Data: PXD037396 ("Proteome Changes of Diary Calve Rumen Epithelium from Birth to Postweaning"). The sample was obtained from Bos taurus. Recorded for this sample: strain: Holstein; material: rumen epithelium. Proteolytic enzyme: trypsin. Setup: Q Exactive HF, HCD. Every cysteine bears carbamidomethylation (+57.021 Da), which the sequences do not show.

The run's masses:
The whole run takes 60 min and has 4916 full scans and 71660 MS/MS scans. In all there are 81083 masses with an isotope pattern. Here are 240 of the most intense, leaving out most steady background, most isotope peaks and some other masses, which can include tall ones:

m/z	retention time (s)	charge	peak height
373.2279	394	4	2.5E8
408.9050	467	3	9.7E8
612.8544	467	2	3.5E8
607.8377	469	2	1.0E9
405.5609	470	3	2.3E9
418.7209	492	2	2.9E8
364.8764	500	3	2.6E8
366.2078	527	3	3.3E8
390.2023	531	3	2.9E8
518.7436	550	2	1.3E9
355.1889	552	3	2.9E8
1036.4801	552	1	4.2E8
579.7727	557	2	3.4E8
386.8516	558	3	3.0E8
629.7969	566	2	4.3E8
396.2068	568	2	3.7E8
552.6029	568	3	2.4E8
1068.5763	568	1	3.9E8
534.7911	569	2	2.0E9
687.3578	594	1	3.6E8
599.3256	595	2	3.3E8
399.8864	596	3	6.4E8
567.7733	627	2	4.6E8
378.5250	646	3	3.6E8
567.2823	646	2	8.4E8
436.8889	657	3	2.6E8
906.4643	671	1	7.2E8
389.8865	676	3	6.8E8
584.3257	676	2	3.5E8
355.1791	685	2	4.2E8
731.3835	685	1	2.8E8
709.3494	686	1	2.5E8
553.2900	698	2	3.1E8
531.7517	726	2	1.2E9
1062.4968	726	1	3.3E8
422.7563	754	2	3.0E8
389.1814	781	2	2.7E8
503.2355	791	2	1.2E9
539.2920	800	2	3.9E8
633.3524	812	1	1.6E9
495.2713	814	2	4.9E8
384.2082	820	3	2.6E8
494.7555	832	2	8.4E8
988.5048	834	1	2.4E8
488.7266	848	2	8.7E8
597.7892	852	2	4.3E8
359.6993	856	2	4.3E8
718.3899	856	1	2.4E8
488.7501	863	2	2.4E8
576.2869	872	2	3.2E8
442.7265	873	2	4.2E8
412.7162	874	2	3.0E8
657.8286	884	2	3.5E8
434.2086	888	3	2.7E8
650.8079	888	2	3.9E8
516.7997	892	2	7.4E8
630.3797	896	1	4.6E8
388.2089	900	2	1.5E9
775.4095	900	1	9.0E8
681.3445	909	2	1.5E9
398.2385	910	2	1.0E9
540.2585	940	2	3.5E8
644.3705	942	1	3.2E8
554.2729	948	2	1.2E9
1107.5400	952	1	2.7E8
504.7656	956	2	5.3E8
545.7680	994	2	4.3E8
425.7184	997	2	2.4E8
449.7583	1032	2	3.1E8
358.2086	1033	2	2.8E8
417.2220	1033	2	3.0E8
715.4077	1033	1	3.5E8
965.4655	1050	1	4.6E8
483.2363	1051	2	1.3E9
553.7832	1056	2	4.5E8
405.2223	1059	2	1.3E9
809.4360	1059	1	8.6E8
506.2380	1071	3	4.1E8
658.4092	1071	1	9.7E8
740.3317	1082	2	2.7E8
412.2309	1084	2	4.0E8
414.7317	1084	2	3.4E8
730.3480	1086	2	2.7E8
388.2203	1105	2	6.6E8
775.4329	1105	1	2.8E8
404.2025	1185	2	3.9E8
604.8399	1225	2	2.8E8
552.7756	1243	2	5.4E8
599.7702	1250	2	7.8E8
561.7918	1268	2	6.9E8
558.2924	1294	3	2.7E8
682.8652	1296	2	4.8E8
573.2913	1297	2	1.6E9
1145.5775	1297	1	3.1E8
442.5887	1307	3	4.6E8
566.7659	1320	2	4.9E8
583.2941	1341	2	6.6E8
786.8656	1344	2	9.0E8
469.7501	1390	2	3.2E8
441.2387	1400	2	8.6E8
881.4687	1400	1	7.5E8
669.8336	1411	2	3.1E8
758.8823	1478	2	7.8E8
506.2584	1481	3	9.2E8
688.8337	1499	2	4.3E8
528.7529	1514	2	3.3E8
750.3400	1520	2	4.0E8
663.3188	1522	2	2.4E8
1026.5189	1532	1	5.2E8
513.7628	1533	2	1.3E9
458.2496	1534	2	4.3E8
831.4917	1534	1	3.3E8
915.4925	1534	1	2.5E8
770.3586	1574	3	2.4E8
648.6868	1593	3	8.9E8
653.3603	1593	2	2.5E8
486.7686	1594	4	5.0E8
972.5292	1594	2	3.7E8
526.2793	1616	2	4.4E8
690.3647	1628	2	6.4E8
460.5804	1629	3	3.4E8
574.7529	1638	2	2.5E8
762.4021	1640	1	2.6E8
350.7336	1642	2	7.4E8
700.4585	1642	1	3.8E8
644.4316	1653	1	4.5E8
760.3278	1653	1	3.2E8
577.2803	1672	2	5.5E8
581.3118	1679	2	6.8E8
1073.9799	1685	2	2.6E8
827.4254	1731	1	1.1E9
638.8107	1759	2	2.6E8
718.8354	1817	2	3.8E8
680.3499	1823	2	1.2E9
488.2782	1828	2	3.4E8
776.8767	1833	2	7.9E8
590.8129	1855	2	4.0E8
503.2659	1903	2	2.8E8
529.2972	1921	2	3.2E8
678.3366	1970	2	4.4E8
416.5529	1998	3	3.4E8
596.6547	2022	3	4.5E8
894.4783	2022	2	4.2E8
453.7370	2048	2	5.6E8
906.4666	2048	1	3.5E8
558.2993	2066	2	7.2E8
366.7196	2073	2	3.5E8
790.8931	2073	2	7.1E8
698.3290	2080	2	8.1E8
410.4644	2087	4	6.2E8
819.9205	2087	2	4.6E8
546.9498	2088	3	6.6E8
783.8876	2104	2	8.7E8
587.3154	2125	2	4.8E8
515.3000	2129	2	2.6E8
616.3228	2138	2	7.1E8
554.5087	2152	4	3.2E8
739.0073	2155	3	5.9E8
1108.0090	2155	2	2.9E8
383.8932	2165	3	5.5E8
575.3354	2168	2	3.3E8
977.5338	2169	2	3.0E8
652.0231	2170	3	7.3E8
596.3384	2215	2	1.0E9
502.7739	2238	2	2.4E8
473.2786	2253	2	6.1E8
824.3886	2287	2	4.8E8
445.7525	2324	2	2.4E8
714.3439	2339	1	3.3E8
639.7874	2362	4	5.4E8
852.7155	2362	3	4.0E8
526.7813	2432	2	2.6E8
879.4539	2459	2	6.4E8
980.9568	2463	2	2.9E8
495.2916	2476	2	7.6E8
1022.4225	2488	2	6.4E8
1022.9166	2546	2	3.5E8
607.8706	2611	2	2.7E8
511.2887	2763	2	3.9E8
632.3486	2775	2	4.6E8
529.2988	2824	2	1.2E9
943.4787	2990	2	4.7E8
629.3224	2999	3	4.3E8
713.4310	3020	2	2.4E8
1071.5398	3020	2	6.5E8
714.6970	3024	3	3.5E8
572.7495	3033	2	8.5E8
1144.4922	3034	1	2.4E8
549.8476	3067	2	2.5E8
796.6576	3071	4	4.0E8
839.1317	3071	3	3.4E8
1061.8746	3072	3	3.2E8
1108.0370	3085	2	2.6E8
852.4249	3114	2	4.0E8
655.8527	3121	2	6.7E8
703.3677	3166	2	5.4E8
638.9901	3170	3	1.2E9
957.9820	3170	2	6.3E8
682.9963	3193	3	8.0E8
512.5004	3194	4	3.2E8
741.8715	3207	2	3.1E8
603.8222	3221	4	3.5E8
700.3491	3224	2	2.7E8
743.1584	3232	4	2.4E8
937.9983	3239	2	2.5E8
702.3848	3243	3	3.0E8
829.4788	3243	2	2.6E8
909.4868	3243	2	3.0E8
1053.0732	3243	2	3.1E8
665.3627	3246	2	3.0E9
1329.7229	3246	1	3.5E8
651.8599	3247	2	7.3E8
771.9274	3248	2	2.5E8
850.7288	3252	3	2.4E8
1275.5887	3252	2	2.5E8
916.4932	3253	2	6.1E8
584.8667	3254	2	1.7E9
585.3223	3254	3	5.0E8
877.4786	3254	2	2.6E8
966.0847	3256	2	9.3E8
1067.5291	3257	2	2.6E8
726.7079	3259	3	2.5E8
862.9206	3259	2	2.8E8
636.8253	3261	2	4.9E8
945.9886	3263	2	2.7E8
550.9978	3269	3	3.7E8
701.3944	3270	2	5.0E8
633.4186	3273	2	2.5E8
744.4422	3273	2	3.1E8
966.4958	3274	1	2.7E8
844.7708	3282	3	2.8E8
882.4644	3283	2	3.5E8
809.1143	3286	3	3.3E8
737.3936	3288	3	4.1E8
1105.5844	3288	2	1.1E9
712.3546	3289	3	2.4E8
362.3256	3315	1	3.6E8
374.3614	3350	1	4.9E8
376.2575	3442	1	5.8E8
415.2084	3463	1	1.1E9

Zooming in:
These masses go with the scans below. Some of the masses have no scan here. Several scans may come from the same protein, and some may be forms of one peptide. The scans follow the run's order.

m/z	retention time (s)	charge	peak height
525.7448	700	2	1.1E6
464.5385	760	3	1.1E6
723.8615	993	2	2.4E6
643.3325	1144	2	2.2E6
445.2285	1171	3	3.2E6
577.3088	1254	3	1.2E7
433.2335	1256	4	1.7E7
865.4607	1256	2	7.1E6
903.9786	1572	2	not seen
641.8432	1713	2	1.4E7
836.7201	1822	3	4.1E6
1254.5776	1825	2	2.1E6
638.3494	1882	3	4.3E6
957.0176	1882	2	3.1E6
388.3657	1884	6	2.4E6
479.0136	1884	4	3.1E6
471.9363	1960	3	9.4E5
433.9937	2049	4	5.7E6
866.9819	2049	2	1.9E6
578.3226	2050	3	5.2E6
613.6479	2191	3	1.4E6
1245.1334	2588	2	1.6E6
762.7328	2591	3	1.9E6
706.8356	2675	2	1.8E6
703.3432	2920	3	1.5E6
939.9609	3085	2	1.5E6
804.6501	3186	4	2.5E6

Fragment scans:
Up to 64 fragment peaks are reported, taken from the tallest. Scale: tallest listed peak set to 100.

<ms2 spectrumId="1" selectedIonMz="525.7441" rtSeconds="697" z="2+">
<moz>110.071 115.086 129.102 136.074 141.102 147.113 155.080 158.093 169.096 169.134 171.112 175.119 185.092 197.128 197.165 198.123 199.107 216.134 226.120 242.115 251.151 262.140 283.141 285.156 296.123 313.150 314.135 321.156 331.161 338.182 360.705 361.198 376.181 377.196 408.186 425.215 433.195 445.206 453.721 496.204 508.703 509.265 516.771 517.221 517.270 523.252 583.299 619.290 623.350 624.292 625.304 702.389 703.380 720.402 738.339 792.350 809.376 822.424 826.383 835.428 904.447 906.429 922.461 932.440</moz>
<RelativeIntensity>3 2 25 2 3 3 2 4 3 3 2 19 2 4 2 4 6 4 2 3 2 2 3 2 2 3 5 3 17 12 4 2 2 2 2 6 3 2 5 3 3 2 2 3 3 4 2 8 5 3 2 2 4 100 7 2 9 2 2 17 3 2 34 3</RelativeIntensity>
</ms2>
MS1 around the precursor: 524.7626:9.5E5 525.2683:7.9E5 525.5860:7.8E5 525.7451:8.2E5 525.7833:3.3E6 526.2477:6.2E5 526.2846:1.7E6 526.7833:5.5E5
Rank 1: SGPANTFNDK
Probability correct: 0.90
From: Leucine--tRNA ligase, cytoplasmic (LARS1, A0A3S5ZPT9)
Fragment assignments: y1-H2O (129.102); y1 (147.113); b3 (242.115); y2 (262.140); a4 (285.156); b4 (313.150); y3 (376.181); y8-NH3++ (445.206); y8++ (453.721); y4 (523.252); y5 (624.292); y6 (738.339); y7-NH3 (792.350); y7 (809.376); y8 (906.429)
Likely interfering peptide: KSDPVVSYR [z=2] - y1 (175.119); b2 (216.134); b3 (331.161); y2 (338.182); y3 (425.215); y5 (623.350); y6 (720.402); y7 (835.428); y8 (922.461)

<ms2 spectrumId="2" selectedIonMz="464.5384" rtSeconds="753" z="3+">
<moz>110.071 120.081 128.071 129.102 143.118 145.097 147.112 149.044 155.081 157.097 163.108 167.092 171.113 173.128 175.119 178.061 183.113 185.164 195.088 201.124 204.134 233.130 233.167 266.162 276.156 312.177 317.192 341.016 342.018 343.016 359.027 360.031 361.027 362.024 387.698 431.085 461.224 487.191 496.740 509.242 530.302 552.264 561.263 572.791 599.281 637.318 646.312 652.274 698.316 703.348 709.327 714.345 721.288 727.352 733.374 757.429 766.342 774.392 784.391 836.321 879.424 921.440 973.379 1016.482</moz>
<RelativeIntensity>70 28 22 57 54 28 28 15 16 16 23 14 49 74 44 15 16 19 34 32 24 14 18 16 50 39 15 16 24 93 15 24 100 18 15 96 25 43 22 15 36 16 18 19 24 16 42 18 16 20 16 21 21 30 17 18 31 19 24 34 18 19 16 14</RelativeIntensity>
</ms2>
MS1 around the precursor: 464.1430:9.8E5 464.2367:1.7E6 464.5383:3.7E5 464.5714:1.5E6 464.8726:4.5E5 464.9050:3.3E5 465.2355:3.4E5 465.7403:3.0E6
Rank 1: VATFHDCEDAAR
Probability correct: 0.99
From: Dolichol-phosphate mannosyltransferase subunit 3 (DPM3, Q3ZC71)
Fragment assignments: imm(H) (110.071); imm(F) (120.081); a2 (143.118); b2 (171.113); y1 (175.119); y3 (317.192); y8++ (487.191); y5 (561.263); y6 (721.288); y7 (836.321); y8 (973.379)

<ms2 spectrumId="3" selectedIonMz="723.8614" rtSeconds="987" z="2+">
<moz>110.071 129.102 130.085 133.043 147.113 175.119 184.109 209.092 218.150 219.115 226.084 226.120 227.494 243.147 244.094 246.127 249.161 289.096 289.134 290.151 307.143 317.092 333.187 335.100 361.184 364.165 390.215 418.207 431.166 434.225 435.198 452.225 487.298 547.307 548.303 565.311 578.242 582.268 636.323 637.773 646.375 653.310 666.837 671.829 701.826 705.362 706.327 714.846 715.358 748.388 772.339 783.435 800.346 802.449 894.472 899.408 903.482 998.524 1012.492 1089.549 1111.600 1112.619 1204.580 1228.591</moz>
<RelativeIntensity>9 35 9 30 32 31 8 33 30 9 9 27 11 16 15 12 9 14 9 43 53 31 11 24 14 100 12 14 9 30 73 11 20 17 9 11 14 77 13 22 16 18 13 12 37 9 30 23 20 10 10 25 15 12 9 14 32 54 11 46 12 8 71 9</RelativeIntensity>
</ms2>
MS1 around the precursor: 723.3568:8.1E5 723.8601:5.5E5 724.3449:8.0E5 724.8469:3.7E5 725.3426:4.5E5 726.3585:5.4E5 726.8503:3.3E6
Rank 1: NKDGETSLDIAQR
Probability correct: 0.95
From: Ankyrin repeat domain 22 (ANKRD22, A2VDV1)
Fragment assignments: y1 (175.119); b2-NH3 (226.120); b2 (243.147); y4 (487.298); y12++ (666.837); precursor-H2O++ (714.846); precursor-NH3++ (715.358); y7 (802.449); y8 (903.482); y10 (1089.549); y11 (1204.580)
Likely interfering peptide: SSCISQHVISEAK [z=2] - y1 (147.113); y2 (218.150); b3 (335.100); y4 (434.225); y5 (547.307); y6 (646.375); y7 (783.435); b8 (899.408); y9 (998.524); b9 (1012.492)

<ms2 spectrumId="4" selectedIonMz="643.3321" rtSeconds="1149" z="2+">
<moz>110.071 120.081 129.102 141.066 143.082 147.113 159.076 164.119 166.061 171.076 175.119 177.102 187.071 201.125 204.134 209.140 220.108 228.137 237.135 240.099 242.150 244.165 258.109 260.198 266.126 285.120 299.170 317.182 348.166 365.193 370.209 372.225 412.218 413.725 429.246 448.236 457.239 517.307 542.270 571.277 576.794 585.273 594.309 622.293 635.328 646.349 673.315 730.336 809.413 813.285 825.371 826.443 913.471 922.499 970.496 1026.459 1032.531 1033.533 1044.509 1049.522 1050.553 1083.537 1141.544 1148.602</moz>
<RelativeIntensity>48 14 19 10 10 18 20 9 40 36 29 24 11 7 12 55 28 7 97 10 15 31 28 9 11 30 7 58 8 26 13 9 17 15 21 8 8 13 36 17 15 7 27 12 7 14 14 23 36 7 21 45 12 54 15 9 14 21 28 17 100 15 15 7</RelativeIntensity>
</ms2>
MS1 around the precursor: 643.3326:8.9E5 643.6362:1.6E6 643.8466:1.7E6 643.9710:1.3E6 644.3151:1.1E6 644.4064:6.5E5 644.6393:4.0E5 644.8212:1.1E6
Rank 1: HVEQGAFQELK
Probability correct: 0.75
Fragment assignments: imm(H) (110.071); imm(F) (120.081); y1-H2O (129.102); y1 (147.113); a2 (209.140); b2 (237.135); y2 (260.198); b3-H2O (348.166); y4 (517.307); b6 (622.293); y5-H2O (646.349); b9 (1026.459); y9 (1049.522); y10 (1148.602)

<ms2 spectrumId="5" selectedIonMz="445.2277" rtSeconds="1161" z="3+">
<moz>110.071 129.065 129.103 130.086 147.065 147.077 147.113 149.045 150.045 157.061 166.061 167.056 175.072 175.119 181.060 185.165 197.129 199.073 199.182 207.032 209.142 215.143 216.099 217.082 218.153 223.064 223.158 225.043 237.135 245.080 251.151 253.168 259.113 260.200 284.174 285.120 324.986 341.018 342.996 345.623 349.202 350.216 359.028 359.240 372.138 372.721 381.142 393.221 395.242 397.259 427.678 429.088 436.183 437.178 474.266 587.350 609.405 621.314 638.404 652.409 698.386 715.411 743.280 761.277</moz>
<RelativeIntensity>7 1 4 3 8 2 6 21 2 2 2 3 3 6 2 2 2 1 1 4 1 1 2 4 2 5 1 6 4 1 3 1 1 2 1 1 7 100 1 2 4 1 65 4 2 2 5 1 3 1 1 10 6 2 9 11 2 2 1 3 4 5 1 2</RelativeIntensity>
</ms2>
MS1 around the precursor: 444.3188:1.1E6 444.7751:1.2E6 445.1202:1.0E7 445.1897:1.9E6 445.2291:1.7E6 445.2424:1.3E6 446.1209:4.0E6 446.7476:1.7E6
Rank 1: DEEDHVLVLHK
Probability correct: 0.55
From: Protein disulfide-isomerase (P4HB, P05307), if the peptide is right
Fragment assignments: imm(H) (110.071); y1-H2O (129.103); y1-NH3 (130.086); y1 (147.113); a2 (217.082); b2 (245.080); y2 (284.174); y3 (397.259); y5 (609.405)

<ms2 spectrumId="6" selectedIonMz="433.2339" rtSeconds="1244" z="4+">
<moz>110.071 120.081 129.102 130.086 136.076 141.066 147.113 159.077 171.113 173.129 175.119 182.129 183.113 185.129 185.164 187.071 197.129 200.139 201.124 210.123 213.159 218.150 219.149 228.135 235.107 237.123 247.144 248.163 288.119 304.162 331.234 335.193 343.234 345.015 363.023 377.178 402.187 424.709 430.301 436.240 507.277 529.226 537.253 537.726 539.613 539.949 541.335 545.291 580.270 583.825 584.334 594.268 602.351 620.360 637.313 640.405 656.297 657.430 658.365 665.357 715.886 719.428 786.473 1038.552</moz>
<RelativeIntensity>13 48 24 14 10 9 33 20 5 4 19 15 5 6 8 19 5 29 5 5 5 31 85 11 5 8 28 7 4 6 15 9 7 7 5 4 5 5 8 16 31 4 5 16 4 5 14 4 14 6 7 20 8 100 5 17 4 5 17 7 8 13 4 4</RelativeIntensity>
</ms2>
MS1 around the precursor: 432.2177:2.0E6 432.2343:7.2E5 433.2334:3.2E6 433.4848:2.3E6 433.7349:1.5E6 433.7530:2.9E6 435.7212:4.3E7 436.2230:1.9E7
Rank 1: LGETYKDHENIVIAK
Probability correct: 0.99
From: Protein disulfide-isomerase (P4HB, P05307)
Fragment assignments: imm(H) (110.071); y1-H2O (129.102); y1-NH3 (130.086); imm(Y) (136.076); y1 (147.113); b2 (171.113); y2-H2O (200.139); y2-NH3 (201.124); y2 (218.150); internal-GET (288.119); y3 (331.234); y4 (430.301); b9++ (537.253); y14+++ (539.613); y14+++ iso1 (539.949); y10++ (583.825); b10++ (594.268); y6-NH3 (640.405); y6 (657.430); y11++ (665.357); y12++ (715.886); y7 (786.473); y9 (1038.552)
Likely interfering peptide: FVIATSTK [z=2] - b2 (247.144); y2 (248.163); y3 (335.193); y4 (436.240); y5 (507.277); y6 (620.360); y7 (719.428)

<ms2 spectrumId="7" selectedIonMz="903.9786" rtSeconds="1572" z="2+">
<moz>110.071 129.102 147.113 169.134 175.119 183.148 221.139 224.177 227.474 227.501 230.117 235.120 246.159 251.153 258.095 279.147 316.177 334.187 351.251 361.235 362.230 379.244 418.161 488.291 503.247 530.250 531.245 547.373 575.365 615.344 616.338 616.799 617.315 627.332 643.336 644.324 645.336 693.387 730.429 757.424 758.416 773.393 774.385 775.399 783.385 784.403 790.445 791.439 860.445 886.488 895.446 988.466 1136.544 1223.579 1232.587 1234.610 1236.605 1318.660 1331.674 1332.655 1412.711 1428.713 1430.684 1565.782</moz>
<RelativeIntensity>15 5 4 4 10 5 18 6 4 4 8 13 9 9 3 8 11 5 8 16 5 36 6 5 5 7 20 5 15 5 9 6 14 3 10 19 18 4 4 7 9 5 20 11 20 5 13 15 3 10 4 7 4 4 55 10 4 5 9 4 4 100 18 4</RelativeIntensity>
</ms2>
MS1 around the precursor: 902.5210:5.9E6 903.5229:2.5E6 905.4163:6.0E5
Rank 1: KIHPVPFNQEELEAR
Probability correct: 0.99
From: UDP-glucuronosyltransferase (UGT1A6, O18736)
Fragment assignments: imm(H) (110.071); y1 (175.119); b2-H2O (224.177); internal-HP (235.120); y2 (246.159); internal-IH (251.153); internal-HPV (334.187); a3 (351.251); b3-H2O (361.235); b3 (379.244); y4 (488.291); a5 (547.373); b5 (575.365); y10++ (616.799); y5 (617.315); y13-H2O++ (774.385); y13++ (783.385); y8 (988.466); y10 (1232.587); y11 (1331.674); y12 (1428.713); y13 (1565.782)

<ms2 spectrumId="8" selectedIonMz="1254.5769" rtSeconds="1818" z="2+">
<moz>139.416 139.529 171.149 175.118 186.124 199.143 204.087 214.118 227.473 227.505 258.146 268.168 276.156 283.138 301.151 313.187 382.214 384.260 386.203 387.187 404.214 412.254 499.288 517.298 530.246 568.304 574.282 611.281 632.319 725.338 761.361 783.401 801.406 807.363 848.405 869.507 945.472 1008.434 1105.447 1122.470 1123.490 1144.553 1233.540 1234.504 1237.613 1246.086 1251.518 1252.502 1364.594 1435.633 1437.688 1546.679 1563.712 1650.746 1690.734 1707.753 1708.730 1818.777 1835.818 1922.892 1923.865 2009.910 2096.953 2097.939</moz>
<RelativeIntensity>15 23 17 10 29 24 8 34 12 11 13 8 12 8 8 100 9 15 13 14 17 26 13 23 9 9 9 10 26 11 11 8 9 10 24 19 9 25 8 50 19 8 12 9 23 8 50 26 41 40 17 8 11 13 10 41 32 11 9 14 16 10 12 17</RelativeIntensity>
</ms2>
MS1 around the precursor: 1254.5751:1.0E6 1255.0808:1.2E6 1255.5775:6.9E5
Rank 1: VVNVSSSQGSQALENCSEDLQEK
Probability correct: 0.99
From: Carbonyl reductase (NADPH) (CBR3, Q0VC97)
Fragment assignments: a2 (171.149); internal-VN-CO (186.124); b2 (199.143); internal-VN (214.118); y2-H2O (258.146); y2 (276.156); internal-NVS-H2O (283.138); internal-NVS (301.151); b3 (313.187); a4 (384.260); y3-H2O (386.203); y3-NH3 (387.187); y3 (404.214); b4 (412.254); b5 (499.288); y4 (517.298); b6-H2O (568.304); y5 (632.319); y6 (761.361); b8-H2O (783.401); b8 (801.406); y7 (848.405); b10 (945.472); y8 (1008.434); y9-NH3 (1105.447); y9 (1122.470); b12 (1144.553); y10-NH3 (1234.504); precursor-NH3++ (1246.086); y10 (1251.518); y11 (1364.594); y12 (1435.633); y13-NH3 (1546.679); y13 (1563.712); y14 (1650.746); y15-NH3 (1690.734); y15 (1707.753); y16-NH3 (1818.777); y16 (1835.818); y18 (2009.910)

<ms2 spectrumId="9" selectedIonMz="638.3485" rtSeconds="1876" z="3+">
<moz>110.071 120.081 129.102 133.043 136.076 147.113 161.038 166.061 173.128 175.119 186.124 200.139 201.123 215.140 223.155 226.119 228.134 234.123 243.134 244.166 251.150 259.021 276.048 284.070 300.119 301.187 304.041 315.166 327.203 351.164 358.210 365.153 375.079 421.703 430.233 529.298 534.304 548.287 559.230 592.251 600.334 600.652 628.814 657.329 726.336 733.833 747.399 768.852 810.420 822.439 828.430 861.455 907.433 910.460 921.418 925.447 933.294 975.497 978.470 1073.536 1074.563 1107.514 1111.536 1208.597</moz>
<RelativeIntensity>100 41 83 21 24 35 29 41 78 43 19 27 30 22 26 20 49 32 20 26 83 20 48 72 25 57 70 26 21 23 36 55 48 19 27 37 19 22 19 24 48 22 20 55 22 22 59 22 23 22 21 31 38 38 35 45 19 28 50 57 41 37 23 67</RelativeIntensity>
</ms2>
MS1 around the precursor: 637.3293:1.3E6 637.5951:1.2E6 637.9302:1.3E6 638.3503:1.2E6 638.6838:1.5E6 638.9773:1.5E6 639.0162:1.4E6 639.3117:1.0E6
Rank 1: LHNLVKPSVDYVCQLK
Probability correct: 0.90
From: Glutathione S-transferase LANCL1 (LANCL1, F1MVX2)
Fragment assignments: imm(H) (110.071); y1-H2O (129.102); imm(C(cam)) (133.043); imm(Y) (136.076); y1 (147.113); a2 (223.155); b2 (251.150); internal-NLV (327.203); y4 (548.287); y15+++ (600.652); y6 (810.420); y7-H2O (907.433); y7 (925.447); y9 (1111.536); y10 (1208.597)

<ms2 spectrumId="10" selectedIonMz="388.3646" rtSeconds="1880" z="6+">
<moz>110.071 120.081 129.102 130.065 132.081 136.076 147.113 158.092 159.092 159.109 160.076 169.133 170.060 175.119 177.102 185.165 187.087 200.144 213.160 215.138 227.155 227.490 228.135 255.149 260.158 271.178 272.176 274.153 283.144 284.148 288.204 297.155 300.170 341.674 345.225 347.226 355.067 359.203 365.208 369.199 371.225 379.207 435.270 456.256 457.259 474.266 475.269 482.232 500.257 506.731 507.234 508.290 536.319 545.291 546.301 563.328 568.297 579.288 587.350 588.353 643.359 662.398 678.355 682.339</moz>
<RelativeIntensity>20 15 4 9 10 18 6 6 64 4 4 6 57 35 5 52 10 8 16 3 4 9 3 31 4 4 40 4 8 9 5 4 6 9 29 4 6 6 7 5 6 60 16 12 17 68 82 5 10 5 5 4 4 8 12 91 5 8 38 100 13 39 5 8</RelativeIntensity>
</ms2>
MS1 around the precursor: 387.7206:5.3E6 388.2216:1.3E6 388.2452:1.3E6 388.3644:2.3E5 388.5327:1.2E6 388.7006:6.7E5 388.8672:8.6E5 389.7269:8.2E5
Rank 1: none found

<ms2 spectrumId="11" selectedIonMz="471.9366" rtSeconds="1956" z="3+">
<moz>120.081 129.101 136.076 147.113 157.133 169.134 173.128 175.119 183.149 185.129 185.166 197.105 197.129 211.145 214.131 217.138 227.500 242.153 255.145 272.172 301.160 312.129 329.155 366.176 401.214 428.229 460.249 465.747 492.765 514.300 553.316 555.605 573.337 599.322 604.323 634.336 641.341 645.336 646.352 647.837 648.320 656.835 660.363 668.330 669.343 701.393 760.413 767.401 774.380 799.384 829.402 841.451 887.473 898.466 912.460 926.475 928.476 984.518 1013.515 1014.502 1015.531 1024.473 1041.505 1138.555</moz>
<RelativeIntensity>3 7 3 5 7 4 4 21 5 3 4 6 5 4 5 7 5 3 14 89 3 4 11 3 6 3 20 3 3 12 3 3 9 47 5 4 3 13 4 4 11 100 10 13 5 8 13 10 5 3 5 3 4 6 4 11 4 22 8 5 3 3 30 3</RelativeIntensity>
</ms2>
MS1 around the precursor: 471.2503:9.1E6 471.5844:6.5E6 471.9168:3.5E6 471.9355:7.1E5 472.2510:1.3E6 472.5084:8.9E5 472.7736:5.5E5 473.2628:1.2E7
Rank 1: unidentified

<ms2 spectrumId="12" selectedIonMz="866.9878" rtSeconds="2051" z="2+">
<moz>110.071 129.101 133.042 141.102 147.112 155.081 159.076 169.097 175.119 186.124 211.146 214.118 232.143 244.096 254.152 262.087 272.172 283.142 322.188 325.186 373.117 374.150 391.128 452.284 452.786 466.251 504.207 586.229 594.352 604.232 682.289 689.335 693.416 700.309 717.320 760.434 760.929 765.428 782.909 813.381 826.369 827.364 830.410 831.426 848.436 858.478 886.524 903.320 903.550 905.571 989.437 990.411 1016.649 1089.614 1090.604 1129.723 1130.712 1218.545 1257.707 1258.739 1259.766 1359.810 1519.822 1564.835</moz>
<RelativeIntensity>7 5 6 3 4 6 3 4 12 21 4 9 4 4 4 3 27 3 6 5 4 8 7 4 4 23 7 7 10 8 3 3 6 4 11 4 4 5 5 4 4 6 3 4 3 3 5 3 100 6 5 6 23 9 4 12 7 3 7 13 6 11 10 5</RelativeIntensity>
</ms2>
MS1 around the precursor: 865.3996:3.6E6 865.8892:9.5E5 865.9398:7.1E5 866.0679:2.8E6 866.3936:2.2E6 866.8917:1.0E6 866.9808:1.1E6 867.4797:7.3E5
Rank 1: NVCTELLPIVKPHGR
Probability correct: 0.90
From: Carbonyl reductase (NADPH) (CBR3, Q0VC97)
Fragment assignments: imm(H) (110.071); imm(C(cam)) (133.042); y1 (175.119); a2 (186.124); internal-LP (211.146); b2 (214.118); y2 (232.143); internal-CT (262.087); internal-CTE-H2O (373.117); b3 (374.150); internal-CTE (391.128); y8++ (452.284); y8++ iso1 (452.786); y4 (466.251); b5-H2O (586.229); y5 (594.352); b5 (604.232); y6 (693.416); b6-NH3 (700.309); b6 (717.320); y13++ (760.434); b7-NH3 (813.381); b7 (830.410); precursor-NH3++ (858.478); y8-NH3 (886.524); y8 (903.550); y9 (1016.649); y10 (1129.723); y11 (1258.739); y12 (1359.810); y13 (1519.822)

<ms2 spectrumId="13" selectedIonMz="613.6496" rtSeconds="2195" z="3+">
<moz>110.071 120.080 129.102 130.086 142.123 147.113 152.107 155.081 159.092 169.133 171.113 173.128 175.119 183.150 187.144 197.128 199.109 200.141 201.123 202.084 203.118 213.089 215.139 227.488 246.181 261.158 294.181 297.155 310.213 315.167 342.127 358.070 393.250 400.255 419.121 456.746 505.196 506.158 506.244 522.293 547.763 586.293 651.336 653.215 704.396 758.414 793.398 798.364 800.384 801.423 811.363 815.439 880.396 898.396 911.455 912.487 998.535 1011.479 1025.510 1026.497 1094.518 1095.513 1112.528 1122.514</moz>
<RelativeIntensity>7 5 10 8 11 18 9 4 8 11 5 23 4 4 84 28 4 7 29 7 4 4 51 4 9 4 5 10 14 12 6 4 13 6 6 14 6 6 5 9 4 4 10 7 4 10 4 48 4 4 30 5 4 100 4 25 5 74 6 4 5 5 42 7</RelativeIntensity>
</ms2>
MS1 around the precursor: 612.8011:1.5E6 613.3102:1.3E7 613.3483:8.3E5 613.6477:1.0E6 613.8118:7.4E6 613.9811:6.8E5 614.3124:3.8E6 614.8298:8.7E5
Rank 1: unidentified

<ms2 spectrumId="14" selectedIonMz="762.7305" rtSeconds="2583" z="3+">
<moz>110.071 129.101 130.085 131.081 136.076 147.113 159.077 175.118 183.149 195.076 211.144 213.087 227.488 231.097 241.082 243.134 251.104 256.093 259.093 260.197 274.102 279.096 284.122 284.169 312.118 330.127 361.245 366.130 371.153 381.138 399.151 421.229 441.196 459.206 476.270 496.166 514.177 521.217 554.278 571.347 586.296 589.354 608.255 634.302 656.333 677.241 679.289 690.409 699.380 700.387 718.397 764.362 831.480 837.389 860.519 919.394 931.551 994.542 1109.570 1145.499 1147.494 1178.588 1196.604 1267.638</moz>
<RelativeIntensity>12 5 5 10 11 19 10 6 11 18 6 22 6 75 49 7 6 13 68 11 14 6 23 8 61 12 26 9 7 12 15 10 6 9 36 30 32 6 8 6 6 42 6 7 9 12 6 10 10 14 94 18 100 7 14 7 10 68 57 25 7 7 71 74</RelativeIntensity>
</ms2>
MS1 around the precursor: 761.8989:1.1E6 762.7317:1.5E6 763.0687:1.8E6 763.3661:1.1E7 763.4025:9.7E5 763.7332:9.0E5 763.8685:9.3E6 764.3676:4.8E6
Rank 1: HSITFLCGDGGPLAVAAVVHHK
Probability correct: 0.90
From: Glutathione S-transferase LANCL1 (LANCL1, F1MVX2)
Fragment assignments: imm(H) (110.071); y1-H2O (129.101); y1-NH3 (130.085); y1 (147.113); y2 (284.169); y3 (421.229); y11++ (571.347); b5 (586.296); y6 (690.409); b6 (699.380); y8 (860.519); y9 (931.551); b11 (1145.499)

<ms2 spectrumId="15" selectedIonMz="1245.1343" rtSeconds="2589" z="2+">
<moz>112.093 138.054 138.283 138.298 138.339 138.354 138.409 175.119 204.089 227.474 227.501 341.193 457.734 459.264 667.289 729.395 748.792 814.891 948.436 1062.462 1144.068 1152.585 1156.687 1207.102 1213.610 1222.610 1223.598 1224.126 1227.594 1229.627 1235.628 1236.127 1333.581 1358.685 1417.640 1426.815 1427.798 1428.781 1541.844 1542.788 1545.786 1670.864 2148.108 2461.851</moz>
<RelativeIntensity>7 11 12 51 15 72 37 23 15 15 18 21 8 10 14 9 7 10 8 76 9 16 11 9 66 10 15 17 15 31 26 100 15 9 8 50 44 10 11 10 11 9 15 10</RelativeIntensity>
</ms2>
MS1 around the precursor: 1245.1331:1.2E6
Rank 1: SPRPHNEEDAAELVTIAQAVNAR selected as M+1
Probability correct: 0.90
From: Ubiquitin-like modifier-activating enzyme 1 (UBA1, A3KMV5)
Fragment assignments: y1 (175.119); b3 (341.193); y4 (459.264); b12++ (667.289); y7 (729.395); b15-H2O++ (814.891); b9 (1062.462); y21-NH3++ (1144.068); y21++ (1152.585); precursor-H2O++ (1235.628); precursor-NH3++ (1236.127); b12 (1333.581); y14 (1426.815); y15 (1541.844); y16 (1670.864); y20 (2148.108)

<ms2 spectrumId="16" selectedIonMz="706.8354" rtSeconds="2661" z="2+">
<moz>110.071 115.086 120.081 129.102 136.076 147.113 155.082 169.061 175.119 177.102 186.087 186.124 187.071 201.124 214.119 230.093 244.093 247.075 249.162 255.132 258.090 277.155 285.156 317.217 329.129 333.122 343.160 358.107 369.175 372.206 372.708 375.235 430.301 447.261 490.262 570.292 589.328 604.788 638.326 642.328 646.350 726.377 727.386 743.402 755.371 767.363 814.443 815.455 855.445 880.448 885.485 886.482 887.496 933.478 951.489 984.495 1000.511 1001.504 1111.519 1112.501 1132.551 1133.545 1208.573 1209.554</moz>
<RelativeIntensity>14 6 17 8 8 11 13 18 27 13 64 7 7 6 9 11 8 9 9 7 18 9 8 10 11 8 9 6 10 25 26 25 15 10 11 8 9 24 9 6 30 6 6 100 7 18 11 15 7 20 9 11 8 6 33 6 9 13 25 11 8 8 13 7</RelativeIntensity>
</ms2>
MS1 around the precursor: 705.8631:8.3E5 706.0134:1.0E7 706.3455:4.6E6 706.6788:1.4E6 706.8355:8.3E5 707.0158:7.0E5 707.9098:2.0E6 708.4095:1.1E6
Rank 1: GFPCALENTFTR
Probability correct: 0.99
From: UDP-glucuronosyltransferase (UGT1A6, O18736)
Fragment assignments: imm(F) (120.081); y1 (175.119); a2 (177.102); internal-PCA (329.129); y10++ (604.788); y5 (638.326); y6 (767.363); y7 (880.448); y8-H2O (933.478); y8 (951.489); y9 (1111.519); y10 (1208.573)
Likely interfering peptide: GQVGGEINVEMDAAPGVDLSR [z=3] - b2 (186.087); b3 (285.156); y3 (375.235); y4 (490.262); y5 (589.328); y6 (646.350); y7 (743.402); b8 (755.371); y8 (814.443); y10 (1000.511)

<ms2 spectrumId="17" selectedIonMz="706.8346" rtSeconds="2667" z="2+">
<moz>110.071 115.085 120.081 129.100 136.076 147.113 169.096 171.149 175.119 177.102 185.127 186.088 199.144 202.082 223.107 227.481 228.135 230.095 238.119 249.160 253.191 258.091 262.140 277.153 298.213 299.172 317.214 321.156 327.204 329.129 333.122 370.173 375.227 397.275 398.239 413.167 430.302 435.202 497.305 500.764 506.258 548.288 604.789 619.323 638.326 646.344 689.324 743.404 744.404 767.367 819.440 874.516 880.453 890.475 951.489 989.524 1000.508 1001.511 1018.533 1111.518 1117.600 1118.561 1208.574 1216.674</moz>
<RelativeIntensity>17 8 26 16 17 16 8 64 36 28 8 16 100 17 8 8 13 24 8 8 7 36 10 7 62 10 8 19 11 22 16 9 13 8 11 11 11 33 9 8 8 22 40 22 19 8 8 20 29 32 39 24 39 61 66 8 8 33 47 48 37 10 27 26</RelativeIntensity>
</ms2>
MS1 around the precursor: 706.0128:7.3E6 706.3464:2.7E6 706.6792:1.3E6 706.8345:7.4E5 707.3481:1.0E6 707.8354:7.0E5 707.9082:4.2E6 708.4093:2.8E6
Same precursor as scan 16 and at about the same time. The peaks in common include scan 16's y1, y5, y6, y7, y8, y9, y10 and y10++.
Rank 1: GFPCALENTFTR
Probability correct: 0.99
From: UDP-glucuronosyltransferase (UGT1A6, O18736)
Fragment assignments: imm(F) (120.081); y1 (175.119); a2 (177.102); internal-PCA (329.129); y10++ (604.789); y5 (638.326); y6 (767.367); y7 (880.453); y8 (951.489); y9 (1111.518); y10 (1208.574)

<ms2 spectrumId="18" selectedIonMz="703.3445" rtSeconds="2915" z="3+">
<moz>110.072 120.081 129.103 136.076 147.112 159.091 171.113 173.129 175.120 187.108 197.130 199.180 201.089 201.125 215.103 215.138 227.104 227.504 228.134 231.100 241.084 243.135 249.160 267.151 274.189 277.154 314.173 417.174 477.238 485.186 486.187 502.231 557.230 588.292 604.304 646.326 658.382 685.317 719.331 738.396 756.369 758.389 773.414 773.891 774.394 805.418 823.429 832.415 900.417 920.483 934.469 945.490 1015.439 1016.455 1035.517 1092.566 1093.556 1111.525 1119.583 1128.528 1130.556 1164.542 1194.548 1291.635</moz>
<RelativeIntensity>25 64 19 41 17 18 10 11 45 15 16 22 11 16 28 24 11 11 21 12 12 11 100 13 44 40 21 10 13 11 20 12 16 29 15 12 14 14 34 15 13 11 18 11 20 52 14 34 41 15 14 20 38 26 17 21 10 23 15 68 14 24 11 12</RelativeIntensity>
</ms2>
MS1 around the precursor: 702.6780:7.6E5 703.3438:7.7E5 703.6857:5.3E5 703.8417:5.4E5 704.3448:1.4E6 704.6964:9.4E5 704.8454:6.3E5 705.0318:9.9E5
Rank 1: EEGFVAALGDGKEPEGIFSR
Probability correct: 0.90
From: Large ribosomal subunit protein bL20m (MRPL20, Q2TBR2)
Fragment assignments: imm(F) (120.081); y1 (175.120); a2 (231.100); b2-H2O (241.084); y12++ (646.326); b15-H2O++ (756.369); y15++ (773.891); y15++ iso1 (774.394); y7 (805.418); y16++ (823.429); y8 (934.469); y10 (1119.583); y12 (1291.635)

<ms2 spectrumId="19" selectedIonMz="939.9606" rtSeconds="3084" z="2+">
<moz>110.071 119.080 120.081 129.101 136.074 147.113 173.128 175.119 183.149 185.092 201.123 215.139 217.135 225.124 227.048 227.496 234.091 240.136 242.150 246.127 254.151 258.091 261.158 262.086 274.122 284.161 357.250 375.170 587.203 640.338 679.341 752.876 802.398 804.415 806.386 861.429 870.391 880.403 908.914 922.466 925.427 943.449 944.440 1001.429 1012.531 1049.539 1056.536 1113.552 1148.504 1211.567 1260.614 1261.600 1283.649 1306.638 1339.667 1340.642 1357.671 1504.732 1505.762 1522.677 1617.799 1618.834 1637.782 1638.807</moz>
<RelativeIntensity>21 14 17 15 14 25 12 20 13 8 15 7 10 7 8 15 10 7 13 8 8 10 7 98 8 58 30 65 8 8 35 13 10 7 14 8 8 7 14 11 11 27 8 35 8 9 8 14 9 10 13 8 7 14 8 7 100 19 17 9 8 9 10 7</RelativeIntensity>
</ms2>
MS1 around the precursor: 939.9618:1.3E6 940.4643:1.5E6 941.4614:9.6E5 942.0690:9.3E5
Rank 1: TCLFPFGLHCTGMPIK
Probability correct: 0.99
From: Leucine--tRNA ligase, cytoplasmic (LARS1, A0A3S5ZPT9)
Fragment assignments: imm(H) (110.071); imm(F) (120.081); y1-H2O (129.101); y1 (147.113); a2 (234.091); internal-CL-CO (246.127); internal-LF (261.158); b2 (262.086); internal-CL (274.122); y3 (357.250); b3 (375.170); y12++ (679.341); y13++ (752.876); y7 (806.386); y8-H2O (925.427); y8 (943.449); y9 (1056.536); y10 (1113.552); y11 (1260.614); y12-H2O (1339.667); y12-NH3 (1340.642); y12 (1357.671); y13 (1504.732); b13 (1522.677)

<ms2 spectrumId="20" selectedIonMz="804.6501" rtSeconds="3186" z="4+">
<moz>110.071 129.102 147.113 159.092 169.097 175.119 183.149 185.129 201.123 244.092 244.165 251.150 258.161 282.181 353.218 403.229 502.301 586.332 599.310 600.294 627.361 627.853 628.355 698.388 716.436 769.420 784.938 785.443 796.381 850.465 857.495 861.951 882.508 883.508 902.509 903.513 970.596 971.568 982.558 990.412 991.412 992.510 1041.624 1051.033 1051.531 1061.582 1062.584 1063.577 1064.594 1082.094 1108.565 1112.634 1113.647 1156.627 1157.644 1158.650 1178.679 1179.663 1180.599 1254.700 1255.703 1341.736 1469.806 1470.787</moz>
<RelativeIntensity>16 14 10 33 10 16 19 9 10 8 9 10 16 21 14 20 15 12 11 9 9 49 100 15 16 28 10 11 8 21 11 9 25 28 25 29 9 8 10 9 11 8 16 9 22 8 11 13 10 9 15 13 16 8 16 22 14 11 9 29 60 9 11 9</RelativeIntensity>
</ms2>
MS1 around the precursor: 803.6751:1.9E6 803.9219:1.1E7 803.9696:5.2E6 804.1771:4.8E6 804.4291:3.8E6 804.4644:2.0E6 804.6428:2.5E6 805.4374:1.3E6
Rank 1: unidentified

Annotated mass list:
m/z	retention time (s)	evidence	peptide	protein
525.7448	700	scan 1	SGPANTFNDK	LARS1
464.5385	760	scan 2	VATFHDCEDAAR	DPM3
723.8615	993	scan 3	NKDGETSLDIAQR	ANKRD22
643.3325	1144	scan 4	HVEQGAFQELK (uncertain)	-
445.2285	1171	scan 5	DEEDHVLVLHK (uncertain)	P4HB, if the peptide is right
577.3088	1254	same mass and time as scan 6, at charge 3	LGETYKDHENIVIAK	P4HB
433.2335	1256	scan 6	LGETYKDHENIVIAK	P4HB
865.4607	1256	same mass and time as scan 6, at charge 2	LGETYKDHENIVIAK	P4HB
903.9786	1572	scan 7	KIHPVPFNQEELEAR	UGT1A6
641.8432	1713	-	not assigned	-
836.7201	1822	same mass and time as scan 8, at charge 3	VVNVSSSQGSQALENCSEDLQEK	CBR3
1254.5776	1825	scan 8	VVNVSSSQGSQALENCSEDLQEK	CBR3
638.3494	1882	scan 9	LHNLVKPSVDYVCQLK	LANCL1
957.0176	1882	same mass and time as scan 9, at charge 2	LHNLVKPSVDYVCQLK	LANCL1
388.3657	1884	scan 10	not assigned	-
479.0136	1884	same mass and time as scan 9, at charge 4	LHNLVKPSVDYVCQLK	LANCL1
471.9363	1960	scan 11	not assigned	-
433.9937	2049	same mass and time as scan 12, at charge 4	NVCTELLPIVKPHGR	CBR3
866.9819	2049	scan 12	NVCTELLPIVKPHGR	CBR3
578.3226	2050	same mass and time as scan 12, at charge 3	NVCTELLPIVKPHGR	CBR3
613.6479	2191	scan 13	not assigned	-
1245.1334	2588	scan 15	SPRPHNEEDAAELVTIAQAVNAR selected as M+1	UBA1
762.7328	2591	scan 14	HSITFLCGDGGPLAVAAVVHHK	LANCL1
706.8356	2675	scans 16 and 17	GFPCALENTFTR	UGT1A6
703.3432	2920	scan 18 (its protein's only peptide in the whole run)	EEGFVAALGDGKEPEGIFSR	MRPL20 (rests on one peptide)
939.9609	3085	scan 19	TCLFPFGLHCTGMPIK	LARS1
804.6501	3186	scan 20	not assigned	-

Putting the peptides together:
- Scans 1 and 19: 2 peptides of Leucine--tRNA ligase, cytoplasmic (LARS1, A0A3S5ZPT9). These scans cover residues 83-98 and 786-795 of its 1176 residues.
- Scans 7, 16 and 17: 2 peptides of UDP-glucuronosyltransferase (UGT1A6, O18736). These scans cover residues 73-87 and 170-181 of its 529 residues.
- Scans 8 and 12: 2 peptides of Carbonyl reductase (NADPH) (CBR3, Q0VC97). These scans cover residues 120-157 of its 277 residues.
- Scans 9 and 14: 2 peptides of Glutathione S-transferase LANCL1 (LANCL1, F1MVX2). These scans cover residues 102-123 and 240-255 of its 399 residues.